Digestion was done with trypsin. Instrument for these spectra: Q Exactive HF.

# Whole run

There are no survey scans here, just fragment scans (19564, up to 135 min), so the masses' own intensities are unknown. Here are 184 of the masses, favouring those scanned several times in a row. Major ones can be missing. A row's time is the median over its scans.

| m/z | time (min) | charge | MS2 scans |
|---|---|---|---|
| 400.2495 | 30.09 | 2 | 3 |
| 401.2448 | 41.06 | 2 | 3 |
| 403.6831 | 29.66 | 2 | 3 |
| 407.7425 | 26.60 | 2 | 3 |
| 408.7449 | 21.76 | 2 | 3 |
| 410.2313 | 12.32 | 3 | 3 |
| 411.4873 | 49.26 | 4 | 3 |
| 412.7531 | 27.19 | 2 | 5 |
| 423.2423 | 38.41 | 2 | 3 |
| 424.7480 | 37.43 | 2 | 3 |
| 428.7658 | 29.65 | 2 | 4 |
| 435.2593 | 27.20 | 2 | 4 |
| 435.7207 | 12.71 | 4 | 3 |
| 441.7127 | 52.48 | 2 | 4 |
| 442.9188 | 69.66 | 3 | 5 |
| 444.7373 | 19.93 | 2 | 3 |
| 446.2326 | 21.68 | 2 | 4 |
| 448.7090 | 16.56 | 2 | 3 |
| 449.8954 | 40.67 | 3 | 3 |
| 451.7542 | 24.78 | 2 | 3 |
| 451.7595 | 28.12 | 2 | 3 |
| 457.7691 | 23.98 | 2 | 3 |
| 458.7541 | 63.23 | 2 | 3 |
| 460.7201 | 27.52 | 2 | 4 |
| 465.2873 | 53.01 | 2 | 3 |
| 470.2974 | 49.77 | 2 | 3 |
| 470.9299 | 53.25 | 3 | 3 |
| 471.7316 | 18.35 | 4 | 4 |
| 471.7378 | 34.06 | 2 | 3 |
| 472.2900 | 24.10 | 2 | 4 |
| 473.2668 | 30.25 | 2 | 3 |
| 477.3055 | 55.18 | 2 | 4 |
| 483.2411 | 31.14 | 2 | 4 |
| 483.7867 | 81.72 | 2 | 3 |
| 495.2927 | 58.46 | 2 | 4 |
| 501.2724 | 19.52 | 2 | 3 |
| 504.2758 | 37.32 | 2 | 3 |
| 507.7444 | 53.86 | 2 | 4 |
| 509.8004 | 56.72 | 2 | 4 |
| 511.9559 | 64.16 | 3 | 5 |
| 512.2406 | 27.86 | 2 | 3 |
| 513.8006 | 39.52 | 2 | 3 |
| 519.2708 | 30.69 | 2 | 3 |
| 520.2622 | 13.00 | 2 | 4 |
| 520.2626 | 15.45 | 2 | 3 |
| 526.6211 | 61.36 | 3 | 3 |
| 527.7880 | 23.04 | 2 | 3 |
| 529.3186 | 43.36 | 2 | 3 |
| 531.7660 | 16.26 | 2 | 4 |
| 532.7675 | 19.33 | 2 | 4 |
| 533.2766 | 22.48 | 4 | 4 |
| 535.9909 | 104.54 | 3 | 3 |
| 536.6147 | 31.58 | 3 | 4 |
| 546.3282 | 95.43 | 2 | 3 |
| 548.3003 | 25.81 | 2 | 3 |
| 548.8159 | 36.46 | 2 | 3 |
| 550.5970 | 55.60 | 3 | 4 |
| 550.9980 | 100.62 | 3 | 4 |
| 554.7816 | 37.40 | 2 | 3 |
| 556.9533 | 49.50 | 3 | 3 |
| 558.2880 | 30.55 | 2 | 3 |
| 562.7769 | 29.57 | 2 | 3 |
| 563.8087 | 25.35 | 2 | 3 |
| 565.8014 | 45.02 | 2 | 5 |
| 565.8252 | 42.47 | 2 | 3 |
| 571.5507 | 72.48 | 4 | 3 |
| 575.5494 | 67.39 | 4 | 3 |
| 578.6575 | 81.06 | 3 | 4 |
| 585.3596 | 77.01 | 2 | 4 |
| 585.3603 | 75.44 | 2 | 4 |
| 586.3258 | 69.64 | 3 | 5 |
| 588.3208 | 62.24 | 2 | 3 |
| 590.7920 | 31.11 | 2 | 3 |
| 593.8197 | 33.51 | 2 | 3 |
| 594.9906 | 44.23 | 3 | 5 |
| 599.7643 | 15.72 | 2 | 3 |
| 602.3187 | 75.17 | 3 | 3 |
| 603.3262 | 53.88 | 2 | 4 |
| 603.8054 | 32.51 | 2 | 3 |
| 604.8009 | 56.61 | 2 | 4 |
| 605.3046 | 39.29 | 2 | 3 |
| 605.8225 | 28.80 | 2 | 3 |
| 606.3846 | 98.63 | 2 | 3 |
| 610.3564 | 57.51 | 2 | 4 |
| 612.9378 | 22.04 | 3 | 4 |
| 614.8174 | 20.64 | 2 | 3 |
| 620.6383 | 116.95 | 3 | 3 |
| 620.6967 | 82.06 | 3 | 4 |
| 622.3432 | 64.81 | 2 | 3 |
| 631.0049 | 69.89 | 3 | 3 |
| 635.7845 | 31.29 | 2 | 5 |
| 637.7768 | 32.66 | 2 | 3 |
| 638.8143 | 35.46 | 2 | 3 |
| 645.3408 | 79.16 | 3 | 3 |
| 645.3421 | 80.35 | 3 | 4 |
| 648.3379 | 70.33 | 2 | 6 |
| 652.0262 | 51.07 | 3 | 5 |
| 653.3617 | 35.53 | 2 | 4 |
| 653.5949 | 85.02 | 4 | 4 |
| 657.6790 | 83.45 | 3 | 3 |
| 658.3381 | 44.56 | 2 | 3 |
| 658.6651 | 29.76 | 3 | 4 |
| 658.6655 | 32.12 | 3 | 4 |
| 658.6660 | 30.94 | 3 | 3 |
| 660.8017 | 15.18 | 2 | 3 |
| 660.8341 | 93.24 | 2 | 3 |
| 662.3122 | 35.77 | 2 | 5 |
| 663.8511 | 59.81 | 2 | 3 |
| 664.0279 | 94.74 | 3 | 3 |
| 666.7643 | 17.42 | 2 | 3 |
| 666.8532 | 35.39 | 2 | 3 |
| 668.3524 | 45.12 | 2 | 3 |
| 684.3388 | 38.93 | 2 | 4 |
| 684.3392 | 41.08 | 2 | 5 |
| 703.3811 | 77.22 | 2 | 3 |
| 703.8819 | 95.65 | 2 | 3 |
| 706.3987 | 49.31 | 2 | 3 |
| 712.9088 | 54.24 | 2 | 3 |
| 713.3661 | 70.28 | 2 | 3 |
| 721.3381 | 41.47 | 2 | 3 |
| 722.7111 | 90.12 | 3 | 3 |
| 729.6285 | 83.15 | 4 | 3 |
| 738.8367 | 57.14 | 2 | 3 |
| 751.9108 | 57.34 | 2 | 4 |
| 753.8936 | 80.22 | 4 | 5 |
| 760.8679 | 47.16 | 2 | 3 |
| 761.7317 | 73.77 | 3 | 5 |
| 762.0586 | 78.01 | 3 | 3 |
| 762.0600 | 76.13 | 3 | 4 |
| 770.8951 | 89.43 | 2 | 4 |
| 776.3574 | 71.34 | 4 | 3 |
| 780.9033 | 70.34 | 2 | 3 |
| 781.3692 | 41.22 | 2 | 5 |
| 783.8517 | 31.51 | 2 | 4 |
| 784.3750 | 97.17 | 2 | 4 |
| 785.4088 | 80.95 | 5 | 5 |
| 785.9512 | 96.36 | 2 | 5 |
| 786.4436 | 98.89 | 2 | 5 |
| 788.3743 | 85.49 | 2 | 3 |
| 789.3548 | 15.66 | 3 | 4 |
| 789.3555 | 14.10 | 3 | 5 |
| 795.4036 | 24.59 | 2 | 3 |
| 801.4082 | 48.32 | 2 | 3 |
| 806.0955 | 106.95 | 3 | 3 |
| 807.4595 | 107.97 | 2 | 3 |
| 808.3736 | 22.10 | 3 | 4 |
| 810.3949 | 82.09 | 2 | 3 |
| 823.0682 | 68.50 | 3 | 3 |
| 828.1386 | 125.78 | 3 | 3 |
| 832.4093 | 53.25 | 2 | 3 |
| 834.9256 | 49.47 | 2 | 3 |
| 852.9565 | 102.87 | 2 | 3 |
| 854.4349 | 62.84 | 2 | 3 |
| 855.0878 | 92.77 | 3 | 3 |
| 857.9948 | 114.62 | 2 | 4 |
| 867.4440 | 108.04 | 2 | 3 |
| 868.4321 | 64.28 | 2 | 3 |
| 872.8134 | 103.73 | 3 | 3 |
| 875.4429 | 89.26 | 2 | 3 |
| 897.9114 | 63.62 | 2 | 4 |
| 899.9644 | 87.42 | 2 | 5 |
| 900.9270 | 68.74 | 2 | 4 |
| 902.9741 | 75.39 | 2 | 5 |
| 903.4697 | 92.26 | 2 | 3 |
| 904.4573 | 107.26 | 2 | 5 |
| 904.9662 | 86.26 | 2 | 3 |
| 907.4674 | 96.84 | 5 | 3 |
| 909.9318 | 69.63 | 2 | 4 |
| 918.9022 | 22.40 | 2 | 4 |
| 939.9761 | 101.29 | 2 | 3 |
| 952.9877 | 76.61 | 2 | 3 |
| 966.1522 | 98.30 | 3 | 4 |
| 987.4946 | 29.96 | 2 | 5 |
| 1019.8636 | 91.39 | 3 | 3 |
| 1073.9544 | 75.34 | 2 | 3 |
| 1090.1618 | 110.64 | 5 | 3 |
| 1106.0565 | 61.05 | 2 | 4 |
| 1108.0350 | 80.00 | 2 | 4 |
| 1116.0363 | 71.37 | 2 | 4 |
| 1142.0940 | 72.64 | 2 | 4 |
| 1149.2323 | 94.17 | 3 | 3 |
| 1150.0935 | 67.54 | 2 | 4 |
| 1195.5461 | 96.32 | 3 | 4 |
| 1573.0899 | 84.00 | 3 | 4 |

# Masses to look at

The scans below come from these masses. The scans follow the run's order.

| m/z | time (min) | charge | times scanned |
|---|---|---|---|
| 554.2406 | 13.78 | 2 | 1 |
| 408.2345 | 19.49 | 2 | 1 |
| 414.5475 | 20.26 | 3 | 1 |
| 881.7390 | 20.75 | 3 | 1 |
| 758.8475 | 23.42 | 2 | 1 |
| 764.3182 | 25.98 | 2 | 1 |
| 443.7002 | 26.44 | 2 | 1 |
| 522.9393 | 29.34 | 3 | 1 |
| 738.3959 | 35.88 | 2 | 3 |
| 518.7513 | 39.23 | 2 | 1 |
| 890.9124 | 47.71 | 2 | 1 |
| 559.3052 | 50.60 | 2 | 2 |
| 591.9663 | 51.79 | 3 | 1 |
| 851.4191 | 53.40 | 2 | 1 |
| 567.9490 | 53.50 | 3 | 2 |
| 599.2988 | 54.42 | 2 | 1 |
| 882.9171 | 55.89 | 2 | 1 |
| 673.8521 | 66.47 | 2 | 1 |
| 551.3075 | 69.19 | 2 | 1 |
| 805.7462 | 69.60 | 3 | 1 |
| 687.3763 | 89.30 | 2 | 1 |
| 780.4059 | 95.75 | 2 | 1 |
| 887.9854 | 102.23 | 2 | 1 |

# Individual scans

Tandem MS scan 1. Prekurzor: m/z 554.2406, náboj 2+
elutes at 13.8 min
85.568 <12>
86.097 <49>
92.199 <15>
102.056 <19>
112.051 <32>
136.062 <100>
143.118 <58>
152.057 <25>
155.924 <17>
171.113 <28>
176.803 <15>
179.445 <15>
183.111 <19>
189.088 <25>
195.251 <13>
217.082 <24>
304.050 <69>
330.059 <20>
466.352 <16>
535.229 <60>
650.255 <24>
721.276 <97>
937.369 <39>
Putative peptide: GLSEADAC[Carbamidomethyl]ER, probability 90%
Explained peaks:
m/z 86.097: immonium L/I
m/z 102.056: immonium E
m/z 143.118: a(2)
m/z 171.113: b(2)
m/z 535.229: y(4)
m/z 650.255: y(5)
m/z 937.369: y(8)

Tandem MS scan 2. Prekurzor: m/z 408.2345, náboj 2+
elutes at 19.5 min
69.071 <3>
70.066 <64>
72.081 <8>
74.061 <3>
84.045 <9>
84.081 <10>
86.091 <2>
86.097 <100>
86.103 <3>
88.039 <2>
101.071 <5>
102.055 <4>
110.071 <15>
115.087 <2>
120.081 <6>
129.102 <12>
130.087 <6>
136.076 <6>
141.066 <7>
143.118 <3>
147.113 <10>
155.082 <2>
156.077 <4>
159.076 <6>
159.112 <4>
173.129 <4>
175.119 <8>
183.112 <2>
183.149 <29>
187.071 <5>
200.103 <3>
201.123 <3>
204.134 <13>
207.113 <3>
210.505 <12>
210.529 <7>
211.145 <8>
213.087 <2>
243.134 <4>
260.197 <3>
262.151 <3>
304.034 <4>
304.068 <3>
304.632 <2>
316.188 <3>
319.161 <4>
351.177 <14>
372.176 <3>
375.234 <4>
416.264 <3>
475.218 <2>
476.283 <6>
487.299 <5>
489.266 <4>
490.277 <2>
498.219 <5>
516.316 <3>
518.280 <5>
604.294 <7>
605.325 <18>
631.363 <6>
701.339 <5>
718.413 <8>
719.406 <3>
Putative peptide: PLLETSR, probability 45%; or PLETLSR, probability 5%; or PIETLSR, probability 5%; or none of these, probability 45%
Explained peaks (top candidate):
m/z 70.066: immonium P
m/z 74.061: immonium T
m/z 84.045: immonium E-H2O
m/z 86.097: immonium L/I
m/z 102.055: immonium E
m/z 175.119: y(1)
m/z 183.149: a(2)
m/z 211.145: b(2)
m/z 243.134: int LE
m/z 262.151: y(2)
m/z 475.218: y(4)-NH3
m/z 605.325: y(5)
m/z 718.413: y(6)

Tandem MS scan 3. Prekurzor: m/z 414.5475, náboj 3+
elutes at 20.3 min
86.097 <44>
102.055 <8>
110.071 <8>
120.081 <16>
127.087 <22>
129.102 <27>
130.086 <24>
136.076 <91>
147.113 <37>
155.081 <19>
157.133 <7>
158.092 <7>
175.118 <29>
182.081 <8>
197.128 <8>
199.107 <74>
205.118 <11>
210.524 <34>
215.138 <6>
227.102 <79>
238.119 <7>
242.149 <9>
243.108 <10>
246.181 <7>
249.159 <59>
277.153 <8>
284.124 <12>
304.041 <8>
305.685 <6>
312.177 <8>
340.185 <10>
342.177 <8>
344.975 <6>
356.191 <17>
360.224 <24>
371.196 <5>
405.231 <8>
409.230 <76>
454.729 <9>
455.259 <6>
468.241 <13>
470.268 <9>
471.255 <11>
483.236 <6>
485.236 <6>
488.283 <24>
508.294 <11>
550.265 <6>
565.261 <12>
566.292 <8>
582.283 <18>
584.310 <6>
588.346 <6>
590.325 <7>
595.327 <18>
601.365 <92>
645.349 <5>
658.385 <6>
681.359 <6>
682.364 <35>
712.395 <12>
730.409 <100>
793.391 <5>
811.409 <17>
Putative peptide: YLGPESSVPHR, probability 99%
Explained peaks:
m/z 86.097: immonium L/I
m/z 102.055: immonium E
m/z 110.071: immonium H
m/z 136.076: immonium Y
m/z 158.092: y(1)-NH3
m/z 175.118: y(1)
m/z 205.118: y(3)++
m/z 249.159: a(2)
m/z 277.153: b(2)
m/z 284.124: int GPE
m/z 312.177: y(2)
m/z 409.230: y(3)
m/z 454.729: y(8)++
m/z 483.236: y(9)++
m/z 508.294: y(4)
m/z 595.327: y(5)
m/z 682.364: y(6)
m/z 793.391: y(7)-H2O
m/z 811.409: y(7)

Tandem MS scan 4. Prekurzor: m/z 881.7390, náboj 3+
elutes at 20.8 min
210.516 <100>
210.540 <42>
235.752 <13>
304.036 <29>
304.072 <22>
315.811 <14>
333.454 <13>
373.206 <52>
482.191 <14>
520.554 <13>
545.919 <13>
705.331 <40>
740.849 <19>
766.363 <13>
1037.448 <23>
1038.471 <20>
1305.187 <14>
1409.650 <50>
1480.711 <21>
Putative peptide: ETESATDAGTTVAPSDTQSNAHVPEK, probability 60%; or none of these, probability 40%
Explained peaks:
m/z 373.206: y(3)
m/z 705.331: y(13)++
m/z 740.849: y(14)++
m/z 1409.650: y(13)
m/z 1480.711: y(14)

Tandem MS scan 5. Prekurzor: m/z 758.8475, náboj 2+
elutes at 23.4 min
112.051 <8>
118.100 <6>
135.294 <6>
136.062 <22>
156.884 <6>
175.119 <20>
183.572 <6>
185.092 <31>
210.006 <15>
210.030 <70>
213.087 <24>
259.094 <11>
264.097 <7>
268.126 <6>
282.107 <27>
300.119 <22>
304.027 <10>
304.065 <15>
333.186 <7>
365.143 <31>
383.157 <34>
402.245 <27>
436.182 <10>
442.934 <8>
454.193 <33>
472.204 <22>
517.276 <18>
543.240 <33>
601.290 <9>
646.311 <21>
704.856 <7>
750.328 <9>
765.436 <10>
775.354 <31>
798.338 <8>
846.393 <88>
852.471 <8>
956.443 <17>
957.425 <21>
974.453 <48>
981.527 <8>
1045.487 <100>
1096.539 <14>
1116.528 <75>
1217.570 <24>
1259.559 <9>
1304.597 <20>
Putative peptide: DPSTAAQAEEDVQR, probability 99%
Explained peaks:
m/z 175.119: y(1)
m/z 185.092: a(2)
m/z 213.087: b(2)
m/z 259.094: int EE
m/z 282.107: b(3)-H2O
m/z 300.119: b(3)
m/z 383.157: b(4)-H2O
m/z 402.245: y(3)
m/z 454.193: b(5)-H2O
m/z 472.204: b(5)
m/z 517.276: y(4)
m/z 543.240: b(6)
m/z 646.311: y(5)
m/z 750.328: p-NH3++
m/z 775.354: y(6)
m/z 846.393: y(7)
m/z 956.443: y(8)-H2O
m/z 957.425: y(8)-NH3
m/z 974.453: y(8)
m/z 1045.487: y(9)
m/z 1116.528: y(10)
m/z 1217.570: y(11)
m/z 1304.597: y(12)

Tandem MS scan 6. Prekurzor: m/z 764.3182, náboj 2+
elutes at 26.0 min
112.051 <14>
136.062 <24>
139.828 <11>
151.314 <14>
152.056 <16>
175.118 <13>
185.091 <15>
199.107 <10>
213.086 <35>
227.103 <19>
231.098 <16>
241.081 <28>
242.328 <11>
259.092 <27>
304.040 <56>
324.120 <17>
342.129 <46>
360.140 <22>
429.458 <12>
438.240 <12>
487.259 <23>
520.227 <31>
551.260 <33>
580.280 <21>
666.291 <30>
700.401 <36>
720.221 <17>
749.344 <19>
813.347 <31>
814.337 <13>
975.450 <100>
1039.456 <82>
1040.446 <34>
Putative peptide: ETEEPEFDSAAM[Oxidation]R, probability 99%
Explained peaks:
m/z 175.118: y(1)
m/z 213.086: b(2)-H2O
m/z 231.098: b(2)
m/z 342.129: b(3)-H2O
m/z 360.140: b(3)
m/z 487.259: y(5)-CH4SO
m/z 520.227: y(9)++
m/z 551.260: y(5)
m/z 666.291: y(6)
m/z 813.347: y(7)
m/z 975.450: y(9)-CH4SO
m/z 1039.456: y(9)

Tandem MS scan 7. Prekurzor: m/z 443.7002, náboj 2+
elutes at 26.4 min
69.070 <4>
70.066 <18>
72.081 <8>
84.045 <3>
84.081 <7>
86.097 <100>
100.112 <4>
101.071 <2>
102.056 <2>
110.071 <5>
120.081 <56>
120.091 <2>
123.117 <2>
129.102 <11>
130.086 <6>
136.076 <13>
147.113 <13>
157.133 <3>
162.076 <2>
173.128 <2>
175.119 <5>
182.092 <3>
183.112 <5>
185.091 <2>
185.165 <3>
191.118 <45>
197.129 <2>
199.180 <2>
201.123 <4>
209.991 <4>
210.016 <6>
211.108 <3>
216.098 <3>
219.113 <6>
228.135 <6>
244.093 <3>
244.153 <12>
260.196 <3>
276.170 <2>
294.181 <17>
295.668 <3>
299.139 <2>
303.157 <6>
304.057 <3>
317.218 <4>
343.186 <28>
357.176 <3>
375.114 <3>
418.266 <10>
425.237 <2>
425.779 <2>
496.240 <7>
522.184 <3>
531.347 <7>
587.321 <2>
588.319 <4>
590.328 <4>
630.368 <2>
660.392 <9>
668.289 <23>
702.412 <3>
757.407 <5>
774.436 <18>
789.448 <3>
Putative peptide: AFGDSDFK, probability 99%
Explained peaks:
m/z 84.081: immonium K-NH3
m/z 120.081: immonium F
m/z 129.102: y(1)-H2O
m/z 130.086: y(1)-NH3
m/z 147.113: y(1)
m/z 191.118: a(2)
m/z 219.113: b(2)
m/z 276.170: y(2)-H2O
m/z 294.181: y(2)
m/z 375.114: int GDSD
m/z 496.240: y(4)
m/z 668.289: y(6)
Another precursor seems to contribute: INELTGIK, charge 2, m/z 444.26; its peaks: b(2) 228.135, y(2) 260.196, y(3) 317.218, b(3) 357.176, y(4) 418.266, y(5) 531.347, y(6) 660.392, y(7) 774.436

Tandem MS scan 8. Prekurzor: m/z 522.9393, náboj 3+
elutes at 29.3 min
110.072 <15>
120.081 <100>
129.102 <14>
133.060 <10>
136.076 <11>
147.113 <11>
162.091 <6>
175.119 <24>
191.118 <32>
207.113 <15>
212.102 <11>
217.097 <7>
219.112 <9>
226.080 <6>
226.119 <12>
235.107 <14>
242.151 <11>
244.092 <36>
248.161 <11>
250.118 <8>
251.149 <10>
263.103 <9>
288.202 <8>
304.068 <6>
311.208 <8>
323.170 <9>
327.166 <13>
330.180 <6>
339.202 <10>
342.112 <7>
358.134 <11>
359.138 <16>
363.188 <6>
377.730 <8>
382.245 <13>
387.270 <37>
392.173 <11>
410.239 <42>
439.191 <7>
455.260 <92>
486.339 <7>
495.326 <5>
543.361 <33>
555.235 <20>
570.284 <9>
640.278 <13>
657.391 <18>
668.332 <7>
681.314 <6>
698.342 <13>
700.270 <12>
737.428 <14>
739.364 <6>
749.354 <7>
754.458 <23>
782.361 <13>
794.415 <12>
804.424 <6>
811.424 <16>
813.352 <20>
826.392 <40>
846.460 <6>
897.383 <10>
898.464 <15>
Putative peptide: INM[Oxidation]HSVDPNGVVLR, probability 99%
Explained peaks:
m/z 110.072: immonium H
m/z 175.119: y(1)
m/z 288.202: y(2)
m/z 377.730: y(7)++
m/z 387.270: y(3)
m/z 439.191: int HSVD
m/z 486.339: y(4)
m/z 543.361: y(5)
m/z 737.428: y(7)-NH3
m/z 749.354: b(7)-CH4SO
m/z 754.458: y(7)
m/z 813.352: b(7)
Another precursor seems to contribute: FSLQDPPNK, charge 2, m/z 523.27; its peaks: y(1) 147.113, b(2) 235.107, y(4) 455.260, y(5) 570.284, y(6) 698.342, y(7) 811.424, y(8) 898.464

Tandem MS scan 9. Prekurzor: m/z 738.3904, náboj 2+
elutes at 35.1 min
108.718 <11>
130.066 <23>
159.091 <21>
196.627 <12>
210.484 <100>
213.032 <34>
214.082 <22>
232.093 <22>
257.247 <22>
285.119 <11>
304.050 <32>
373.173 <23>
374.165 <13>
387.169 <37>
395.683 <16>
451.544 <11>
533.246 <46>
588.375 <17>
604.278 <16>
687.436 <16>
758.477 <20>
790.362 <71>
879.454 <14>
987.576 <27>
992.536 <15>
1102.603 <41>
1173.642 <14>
Putative peptide: SGSAADTQAVTQIVK, probability 99%
Explained peaks:
m/z 214.082: b(3)-H2O
m/z 232.093: b(3)
m/z 285.119: b(4)-H2O
m/z 374.165: b(5)
m/z 588.375: y(5)
m/z 687.436: y(6)
m/z 758.477: y(7)
m/z 987.576: y(9)
m/z 1102.603: y(10)
m/z 1173.642: y(11)

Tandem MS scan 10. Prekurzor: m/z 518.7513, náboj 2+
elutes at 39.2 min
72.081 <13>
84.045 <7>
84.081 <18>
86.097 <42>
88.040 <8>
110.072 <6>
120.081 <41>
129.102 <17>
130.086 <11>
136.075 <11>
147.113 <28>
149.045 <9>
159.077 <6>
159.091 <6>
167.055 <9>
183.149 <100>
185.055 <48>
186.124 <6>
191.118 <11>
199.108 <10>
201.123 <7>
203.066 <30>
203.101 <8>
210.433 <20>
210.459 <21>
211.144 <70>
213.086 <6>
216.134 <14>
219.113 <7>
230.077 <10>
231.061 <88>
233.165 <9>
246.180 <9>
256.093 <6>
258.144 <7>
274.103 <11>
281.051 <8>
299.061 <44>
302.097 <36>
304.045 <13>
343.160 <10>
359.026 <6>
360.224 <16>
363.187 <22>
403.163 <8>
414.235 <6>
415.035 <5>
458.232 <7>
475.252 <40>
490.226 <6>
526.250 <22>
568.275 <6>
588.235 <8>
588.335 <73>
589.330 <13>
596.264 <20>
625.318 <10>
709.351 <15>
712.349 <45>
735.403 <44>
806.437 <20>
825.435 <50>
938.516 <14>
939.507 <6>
Putative peptide: DDAFIDNVK, probability 99%
Explained peaks:
m/z 72.081: immonium V
m/z 84.081: immonium K-NH3
m/z 86.097: immonium L/I
m/z 88.040: a(1)
m/z 120.081: immonium F
m/z 129.102: y(1)-H2O
m/z 130.086: y(1)-NH3
m/z 147.113: y(1)
m/z 203.066: a(2)
m/z 231.061: b(2)
m/z 246.180: y(2)
m/z 274.103: a(3)
m/z 302.097: b(3)
m/z 343.160: int IDN
m/z 360.224: y(3)
m/z 475.252: y(4)
m/z 490.226: int FIDN
m/z 588.335: y(5)
m/z 735.403: y(6)
m/z 806.437: y(7)

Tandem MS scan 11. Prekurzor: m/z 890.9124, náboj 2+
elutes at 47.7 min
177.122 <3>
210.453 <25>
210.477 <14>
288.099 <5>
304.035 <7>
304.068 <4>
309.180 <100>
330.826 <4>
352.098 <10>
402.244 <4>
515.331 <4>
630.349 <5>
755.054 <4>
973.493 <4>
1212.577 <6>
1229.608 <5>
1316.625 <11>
Putative peptide: M[Oxidation]GM[Oxidation]ISQQEVDDIVQR, probability 99%
Explained peaks:
m/z 288.099: b(3)-CH4SO
m/z 352.098: b(3)
m/z 402.244: y(3)
m/z 515.331: y(4)
m/z 630.349: y(5)
m/z 973.493: y(8)
m/z 1212.577: y(10)-NH3
m/z 1229.608: y(10)
m/z 1316.625: y(11)

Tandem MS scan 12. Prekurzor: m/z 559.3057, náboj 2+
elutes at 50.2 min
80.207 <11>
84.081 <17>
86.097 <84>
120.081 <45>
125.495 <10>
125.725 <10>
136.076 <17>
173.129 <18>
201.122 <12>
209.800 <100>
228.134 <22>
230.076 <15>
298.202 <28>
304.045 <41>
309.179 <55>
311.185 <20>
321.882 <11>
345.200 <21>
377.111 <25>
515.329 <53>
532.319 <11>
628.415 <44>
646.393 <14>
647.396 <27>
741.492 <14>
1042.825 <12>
Putative peptide: DGGM[Oxidation]LILVAGR, probability 90%
Explained peaks:
m/z 86.097: immonium L/I
m/z 228.134: int VAG
m/z 230.076: b(3)
m/z 377.111: b(4)
m/z 515.329: y(5)
m/z 628.415: y(6)
m/z 741.492: y(7)

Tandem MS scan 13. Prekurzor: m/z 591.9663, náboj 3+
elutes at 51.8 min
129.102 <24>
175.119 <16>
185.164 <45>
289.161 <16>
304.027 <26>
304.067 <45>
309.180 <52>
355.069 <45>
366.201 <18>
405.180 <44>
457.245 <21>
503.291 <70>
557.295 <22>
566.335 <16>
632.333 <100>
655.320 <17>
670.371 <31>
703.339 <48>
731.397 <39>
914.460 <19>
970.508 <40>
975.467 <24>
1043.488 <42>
Putative peptide: KVEAEIEDEVETLNR, probability 99%
Explained peaks:
m/z 175.119: y(1)
m/z 289.161: y(2)
m/z 366.201: y(6)++
m/z 503.291: y(4)
m/z 557.295: b(5)
m/z 632.333: y(5)
m/z 670.371: b(6)
m/z 731.397: y(6)
m/z 914.460: b(8)
m/z 975.467: y(8)
m/z 1043.488: b(9)

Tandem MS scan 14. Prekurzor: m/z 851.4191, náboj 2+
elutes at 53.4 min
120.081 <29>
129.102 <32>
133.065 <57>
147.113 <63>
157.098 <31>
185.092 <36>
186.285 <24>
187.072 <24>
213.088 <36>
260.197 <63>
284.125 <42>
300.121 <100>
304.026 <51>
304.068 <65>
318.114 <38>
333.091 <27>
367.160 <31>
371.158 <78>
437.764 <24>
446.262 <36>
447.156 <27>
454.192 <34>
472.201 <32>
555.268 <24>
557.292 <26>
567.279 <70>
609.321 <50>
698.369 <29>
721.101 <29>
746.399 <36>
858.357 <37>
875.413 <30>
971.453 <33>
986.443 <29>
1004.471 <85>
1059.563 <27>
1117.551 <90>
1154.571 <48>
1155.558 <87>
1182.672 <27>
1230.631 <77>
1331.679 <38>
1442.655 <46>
Putative peptide: SPDATLLEEHYADLK, probability 99%
Explained peaks:
m/z 129.102: y(1)-H2O
m/z 147.113: y(1)
m/z 157.098: a(2)
m/z 185.092: b(2)
m/z 187.072: int DA
m/z 213.088: int PD
m/z 260.197: y(2)
m/z 284.125: int PDA
m/z 300.121: b(3)
m/z 371.158: b(4)
m/z 446.262: y(4)
m/z 454.192: b(5)-H2O
m/z 472.201: b(5)
m/z 567.279: b(6)-H2O
m/z 609.321: y(5)
m/z 698.369: b(7)
m/z 875.413: y(7)
m/z 986.443: y(8)-H2O
m/z 1004.471: y(8)
m/z 1117.551: y(9)
m/z 1230.631: y(10)
m/z 1331.679: y(11)
m/z 1442.655: b(13)

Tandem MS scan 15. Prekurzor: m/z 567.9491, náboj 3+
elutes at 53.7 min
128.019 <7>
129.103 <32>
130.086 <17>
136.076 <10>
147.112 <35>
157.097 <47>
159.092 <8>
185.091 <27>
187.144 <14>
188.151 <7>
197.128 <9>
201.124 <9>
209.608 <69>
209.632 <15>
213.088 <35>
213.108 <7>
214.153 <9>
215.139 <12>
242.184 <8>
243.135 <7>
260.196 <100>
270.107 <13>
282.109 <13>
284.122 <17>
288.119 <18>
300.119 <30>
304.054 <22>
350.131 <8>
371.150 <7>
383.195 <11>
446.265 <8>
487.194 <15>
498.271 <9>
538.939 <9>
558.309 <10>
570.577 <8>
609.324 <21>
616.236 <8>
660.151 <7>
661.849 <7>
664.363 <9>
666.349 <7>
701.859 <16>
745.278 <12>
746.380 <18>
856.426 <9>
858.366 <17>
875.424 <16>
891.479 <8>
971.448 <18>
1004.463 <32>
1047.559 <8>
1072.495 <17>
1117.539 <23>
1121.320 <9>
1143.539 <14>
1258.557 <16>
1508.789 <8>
Same neutral mass as scan 14, in a different charge state and at about the same time. The peaks in common include scan 14's b(4), y(1), y(2), y(4), y(5), y(7), y(8) and y(9).
Putative peptide: SPDATLLEEHYADLK, probability 99%
Explained peaks:
m/z 129.103: y(1)-H2O
m/z 130.086: y(1)-NH3
m/z 136.076: immonium Y
m/z 147.112: y(1)
m/z 157.097: a(2)
m/z 185.091: b(2)
m/z 187.144: int TL-CO
m/z 197.128: int TL-H2O
m/z 213.088: int PD
m/z 215.139: int TL
m/z 242.184: y(2)-H2O
m/z 243.135: int LE
m/z 260.196: y(2)
m/z 270.107: int DAT-H2O
m/z 282.109: b(3)-H2O
m/z 284.122: int PDA
m/z 288.119: int DAT
m/z 300.119: b(3)
m/z 350.131: int YAD
m/z 371.150: b(4)
m/z 446.265: y(4)
m/z 487.194: int HYAD
m/z 538.939: y(14)+++
m/z 609.324: y(5)
m/z 666.349: y(11)++
m/z 701.859: y(12)++
m/z 746.380: y(6)
m/z 875.424: y(7)
m/z 1004.463: y(8)
m/z 1117.539: y(9)

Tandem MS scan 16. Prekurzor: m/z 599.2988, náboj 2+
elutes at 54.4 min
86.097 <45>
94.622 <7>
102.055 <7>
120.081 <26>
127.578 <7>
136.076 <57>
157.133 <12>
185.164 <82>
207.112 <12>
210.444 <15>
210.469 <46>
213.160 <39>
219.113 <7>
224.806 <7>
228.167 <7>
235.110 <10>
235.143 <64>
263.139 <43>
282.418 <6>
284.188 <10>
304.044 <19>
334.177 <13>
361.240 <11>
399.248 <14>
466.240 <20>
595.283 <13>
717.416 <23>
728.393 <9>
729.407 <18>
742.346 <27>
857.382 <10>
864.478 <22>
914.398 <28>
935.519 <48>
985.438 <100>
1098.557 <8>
Putative peptide: VLAGDFEGFSR, probability 99%
Explained peaks:
m/z 86.097: immonium L/I
m/z 102.055: immonium E
m/z 120.081: immonium F
m/z 185.164: a(2)
m/z 213.160: b(2)
m/z 466.240: y(4)
m/z 595.283: y(5)
m/z 742.346: y(6)
m/z 857.382: y(7)
m/z 914.398: y(8)
m/z 985.438: y(9)
Another precursor seems to contribute: VYAFVQETLK, charge 2, m/z 599.33; its peaks: b(2) 263.139, b(3) 334.177, y(6) 717.416, y(7) 864.478, y(8) 935.519

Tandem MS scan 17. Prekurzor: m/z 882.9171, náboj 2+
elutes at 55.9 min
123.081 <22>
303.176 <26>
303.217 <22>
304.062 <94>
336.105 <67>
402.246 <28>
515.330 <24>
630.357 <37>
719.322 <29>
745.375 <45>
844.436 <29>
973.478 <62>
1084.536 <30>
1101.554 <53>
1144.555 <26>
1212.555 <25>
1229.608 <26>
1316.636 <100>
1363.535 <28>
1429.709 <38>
Compared with scan 11, this peptide measures about 15.99 Da lighter. Recurring here: that scan's y(3), y(4), y(5), y(8), y(10) and y(11). Shifted by that mass: that scan's b(3) to 336.105.
Putative peptide: MGM[Oxidation]ISQQEVDDIVQR, probability 50%; or M[Oxidation]GMISQQEVDDIVQR, probability 50%
Too few site-determining ions to place the modification firmly.
Explained peaks (top candidate):
m/z 303.176: y(2)
m/z 336.105: b(3)
m/z 402.246: y(3)
m/z 515.330: y(4)
m/z 630.357: y(5)
m/z 745.375: y(6)
m/z 844.436: y(7)
m/z 973.478: y(8)
m/z 1084.536: y(9)-NH3
m/z 1101.554: y(9)
m/z 1229.608: y(10)
m/z 1316.636: y(11)
m/z 1429.709: y(12)

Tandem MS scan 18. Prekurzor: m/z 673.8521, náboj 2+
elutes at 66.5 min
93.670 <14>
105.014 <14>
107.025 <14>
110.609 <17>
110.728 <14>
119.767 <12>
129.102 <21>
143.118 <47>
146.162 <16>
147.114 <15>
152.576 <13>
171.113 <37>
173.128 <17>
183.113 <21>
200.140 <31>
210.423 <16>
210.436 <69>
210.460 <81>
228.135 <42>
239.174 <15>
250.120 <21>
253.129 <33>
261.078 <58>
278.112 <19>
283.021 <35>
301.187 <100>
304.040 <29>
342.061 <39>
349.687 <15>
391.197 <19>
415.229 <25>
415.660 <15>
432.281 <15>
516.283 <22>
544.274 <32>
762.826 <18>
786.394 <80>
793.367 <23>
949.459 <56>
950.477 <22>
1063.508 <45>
Putative peptide: GLLNYLEENPGK, probability 99%
Explained peaks:
m/z 129.102: y(1)-H2O
m/z 143.118: a(2)
m/z 147.114: y(1)
m/z 171.113: b(2)
m/z 301.187: y(3)
m/z 391.197: int LNY
m/z 415.229: y(4)
m/z 544.274: y(5)
m/z 786.394: y(7)
m/z 949.459: y(8)
m/z 1063.508: y(9)

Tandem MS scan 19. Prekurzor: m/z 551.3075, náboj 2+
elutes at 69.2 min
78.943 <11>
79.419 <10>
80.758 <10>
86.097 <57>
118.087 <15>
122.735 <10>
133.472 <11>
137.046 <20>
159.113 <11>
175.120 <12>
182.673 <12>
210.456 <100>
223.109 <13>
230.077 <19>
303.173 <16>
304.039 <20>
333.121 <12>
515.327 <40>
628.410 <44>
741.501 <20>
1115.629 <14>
Compared with scan 12, the neutral mass is about 16.00 Da lighter. Recurring here: that scan's b(3), y(5), y(6) and y(7).
Putative peptide: DGGMLILVAGR, probability 99%
Explained peaks:
m/z 86.097: immonium L/I
m/z 175.120: y(1)
m/z 230.077: b(3)
m/z 303.173: y(3)
m/z 515.327: y(5)
m/z 628.410: y(6)
m/z 741.501: y(7)

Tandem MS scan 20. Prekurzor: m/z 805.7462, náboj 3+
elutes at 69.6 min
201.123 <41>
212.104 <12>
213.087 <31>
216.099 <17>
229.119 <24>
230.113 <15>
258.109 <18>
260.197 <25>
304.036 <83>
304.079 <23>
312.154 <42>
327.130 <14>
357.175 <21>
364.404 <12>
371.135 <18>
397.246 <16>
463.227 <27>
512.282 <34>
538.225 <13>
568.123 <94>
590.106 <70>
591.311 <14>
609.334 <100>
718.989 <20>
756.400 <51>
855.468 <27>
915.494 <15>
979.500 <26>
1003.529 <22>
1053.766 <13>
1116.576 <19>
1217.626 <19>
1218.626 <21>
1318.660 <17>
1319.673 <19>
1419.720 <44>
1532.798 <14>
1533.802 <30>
Putative peptide: VEQTNPDVITTTNFVFPHDIK, probability 99%
Explained peaks:
m/z 201.123: a(2)
m/z 213.087: int PD
m/z 216.099: int TN
m/z 229.119: b(2)
m/z 230.113: int QT
m/z 258.109: int EQ
m/z 260.197: y(2)
m/z 312.154: int PDV
m/z 327.130: int NPD
m/z 357.175: b(3)
m/z 463.227: int PHDI
m/z 512.282: y(4)
m/z 609.334: y(5)
m/z 756.400: y(6)
m/z 855.468: y(7)
m/z 979.500: y(17)++
m/z 1116.576: y(9)
m/z 1217.626: y(10)
m/z 1218.626: y(10) 13C
m/z 1318.660: y(11)
m/z 1319.673: y(11) 13C
m/z 1419.720: y(12)
m/z 1532.798: y(13)

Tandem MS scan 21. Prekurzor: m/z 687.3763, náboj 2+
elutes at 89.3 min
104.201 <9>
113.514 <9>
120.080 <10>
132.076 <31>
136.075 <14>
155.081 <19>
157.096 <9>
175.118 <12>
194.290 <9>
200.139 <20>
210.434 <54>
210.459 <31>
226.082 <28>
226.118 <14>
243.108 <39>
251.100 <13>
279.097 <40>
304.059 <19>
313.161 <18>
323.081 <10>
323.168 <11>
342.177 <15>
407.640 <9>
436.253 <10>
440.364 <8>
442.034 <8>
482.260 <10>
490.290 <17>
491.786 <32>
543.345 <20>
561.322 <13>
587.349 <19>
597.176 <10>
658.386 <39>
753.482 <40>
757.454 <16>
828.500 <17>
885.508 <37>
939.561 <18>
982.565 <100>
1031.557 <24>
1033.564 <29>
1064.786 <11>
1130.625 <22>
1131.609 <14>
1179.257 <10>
Putative peptide: YDLPGAVAGLLER, probability 99%
Explained peaks:
m/z 136.075: immonium Y
m/z 175.118: y(1)
m/z 226.118: int PGA
m/z 251.100: a(2)
m/z 279.097: b(2)
m/z 491.786: y(10)++
m/z 587.349: y(5)
m/z 658.386: y(6)
m/z 757.454: y(7)
m/z 885.508: y(9)
m/z 982.565: y(10)

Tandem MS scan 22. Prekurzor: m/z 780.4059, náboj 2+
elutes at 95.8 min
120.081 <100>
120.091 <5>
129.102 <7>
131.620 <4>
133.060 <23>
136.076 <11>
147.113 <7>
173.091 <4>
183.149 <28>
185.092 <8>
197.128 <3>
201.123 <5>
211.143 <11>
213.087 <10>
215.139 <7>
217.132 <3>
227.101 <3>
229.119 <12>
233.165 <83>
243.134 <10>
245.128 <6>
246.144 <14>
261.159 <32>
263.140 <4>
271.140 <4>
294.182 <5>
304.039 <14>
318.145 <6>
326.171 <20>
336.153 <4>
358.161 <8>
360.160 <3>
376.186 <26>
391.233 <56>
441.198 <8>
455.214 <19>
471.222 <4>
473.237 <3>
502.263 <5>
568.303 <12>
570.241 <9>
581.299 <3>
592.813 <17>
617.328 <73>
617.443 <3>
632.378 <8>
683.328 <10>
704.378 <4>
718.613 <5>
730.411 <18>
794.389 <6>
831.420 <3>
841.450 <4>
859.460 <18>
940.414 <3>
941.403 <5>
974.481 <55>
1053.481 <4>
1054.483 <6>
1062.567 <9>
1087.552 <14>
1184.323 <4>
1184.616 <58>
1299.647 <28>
Putative peptide: FLDPIDELPEPFK, probability 99%
Explained peaks:
m/z 120.081: immonium F
m/z 129.102: y(1)-H2O
m/z 147.113: y(1)
m/z 183.149: int PI-CO
m/z 185.092: int DP-CO
m/z 201.123: int LD-CO
m/z 211.143: int PI
m/z 213.087: int DP
m/z 215.139: int EL-CO
m/z 217.132: int PF-CO
m/z 227.101: int PE
m/z 229.119: int LD
m/z 233.165: a(2)
m/z 243.134: int EL
m/z 245.128: int PF
m/z 261.159: b(2)
m/z 294.182: y(2)
m/z 326.171: int LDP
m/z 358.161: int IDE
m/z 376.186: b(3)
m/z 391.233: y(3)
m/z 441.198: int DPID
m/z 455.214: int PIDE
m/z 471.222: int PEPF
m/z 473.237: b(4)
m/z 502.263: y(4)-H2O
m/z 592.813: y(10)++
m/z 617.328: y(5)
m/z 730.411: y(6)
m/z 841.450: y(7)-H2O
m/z 859.460: y(7)
m/z 974.481: y(8)
m/z 1184.616: y(10)
m/z 1299.647: y(11)

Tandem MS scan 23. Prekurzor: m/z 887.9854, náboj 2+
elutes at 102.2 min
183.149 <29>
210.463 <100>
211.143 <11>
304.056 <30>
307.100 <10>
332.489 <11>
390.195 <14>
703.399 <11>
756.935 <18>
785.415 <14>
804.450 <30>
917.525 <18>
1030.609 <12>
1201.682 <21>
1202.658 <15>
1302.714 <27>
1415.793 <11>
Putative peptide: FDPLTGNLLTTLVENK, probability 99%
Explained peaks:
m/z 183.149: int PL-CO
m/z 211.143: int PL
m/z 390.195: y(3)
m/z 703.399: y(6)
m/z 756.935: y(14)++
m/z 804.450: y(7)
m/z 917.525: y(8)
m/z 1030.609: y(9)
m/z 1201.682: y(11)
m/z 1302.714: y(12)
m/z 1415.793: y(13)

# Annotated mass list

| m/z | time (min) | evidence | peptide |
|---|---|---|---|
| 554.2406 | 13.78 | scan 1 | GLSEADAC[Carbamidomethyl]ER |
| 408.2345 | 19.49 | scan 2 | PLLETSR (only a guess) |
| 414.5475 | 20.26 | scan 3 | YLGPESSVPHR |
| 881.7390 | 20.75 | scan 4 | ETESATDAGTTVAPSDTQSNAHVPEK (uncertain) |
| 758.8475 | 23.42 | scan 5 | DPSTAAQAEEDVQR |
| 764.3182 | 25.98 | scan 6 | ETEEPEFDSAAM[Oxidation]R |
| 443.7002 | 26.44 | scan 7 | AFGDSDFK |
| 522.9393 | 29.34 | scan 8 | INM[Oxidation]HSVDPNGVVLR |
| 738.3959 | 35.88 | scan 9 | SGSAADTQAVTQIVK |
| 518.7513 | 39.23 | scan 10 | DDAFIDNVK |
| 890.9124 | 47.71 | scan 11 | M[Oxidation]GM[Oxidation]ISQQEVDDIVQR |
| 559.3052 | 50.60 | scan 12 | DGGM[Oxidation]LILVAGR |
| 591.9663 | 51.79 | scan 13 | KVEAEIEDEVETLNR |
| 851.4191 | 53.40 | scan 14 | SPDATLLEEHYADLK |
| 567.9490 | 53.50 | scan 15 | SPDATLLEEHYADLK |
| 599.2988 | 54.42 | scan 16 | VLAGDFEGFSR |
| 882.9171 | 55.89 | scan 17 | MGM[Oxidation]ISQQEVDDIVQR (site uncertain) |
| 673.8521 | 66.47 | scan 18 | GLLNYLEENPGK |
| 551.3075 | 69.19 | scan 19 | DGGMLILVAGR |
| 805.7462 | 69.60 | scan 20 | VEQTNPDVITTTNFVFPHDIK |
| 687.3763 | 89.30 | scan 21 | YDLPGAVAGLLER |
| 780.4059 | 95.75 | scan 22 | FLDPIDELPEPFK |
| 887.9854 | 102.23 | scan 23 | FDPLTGNLLTTLVENK |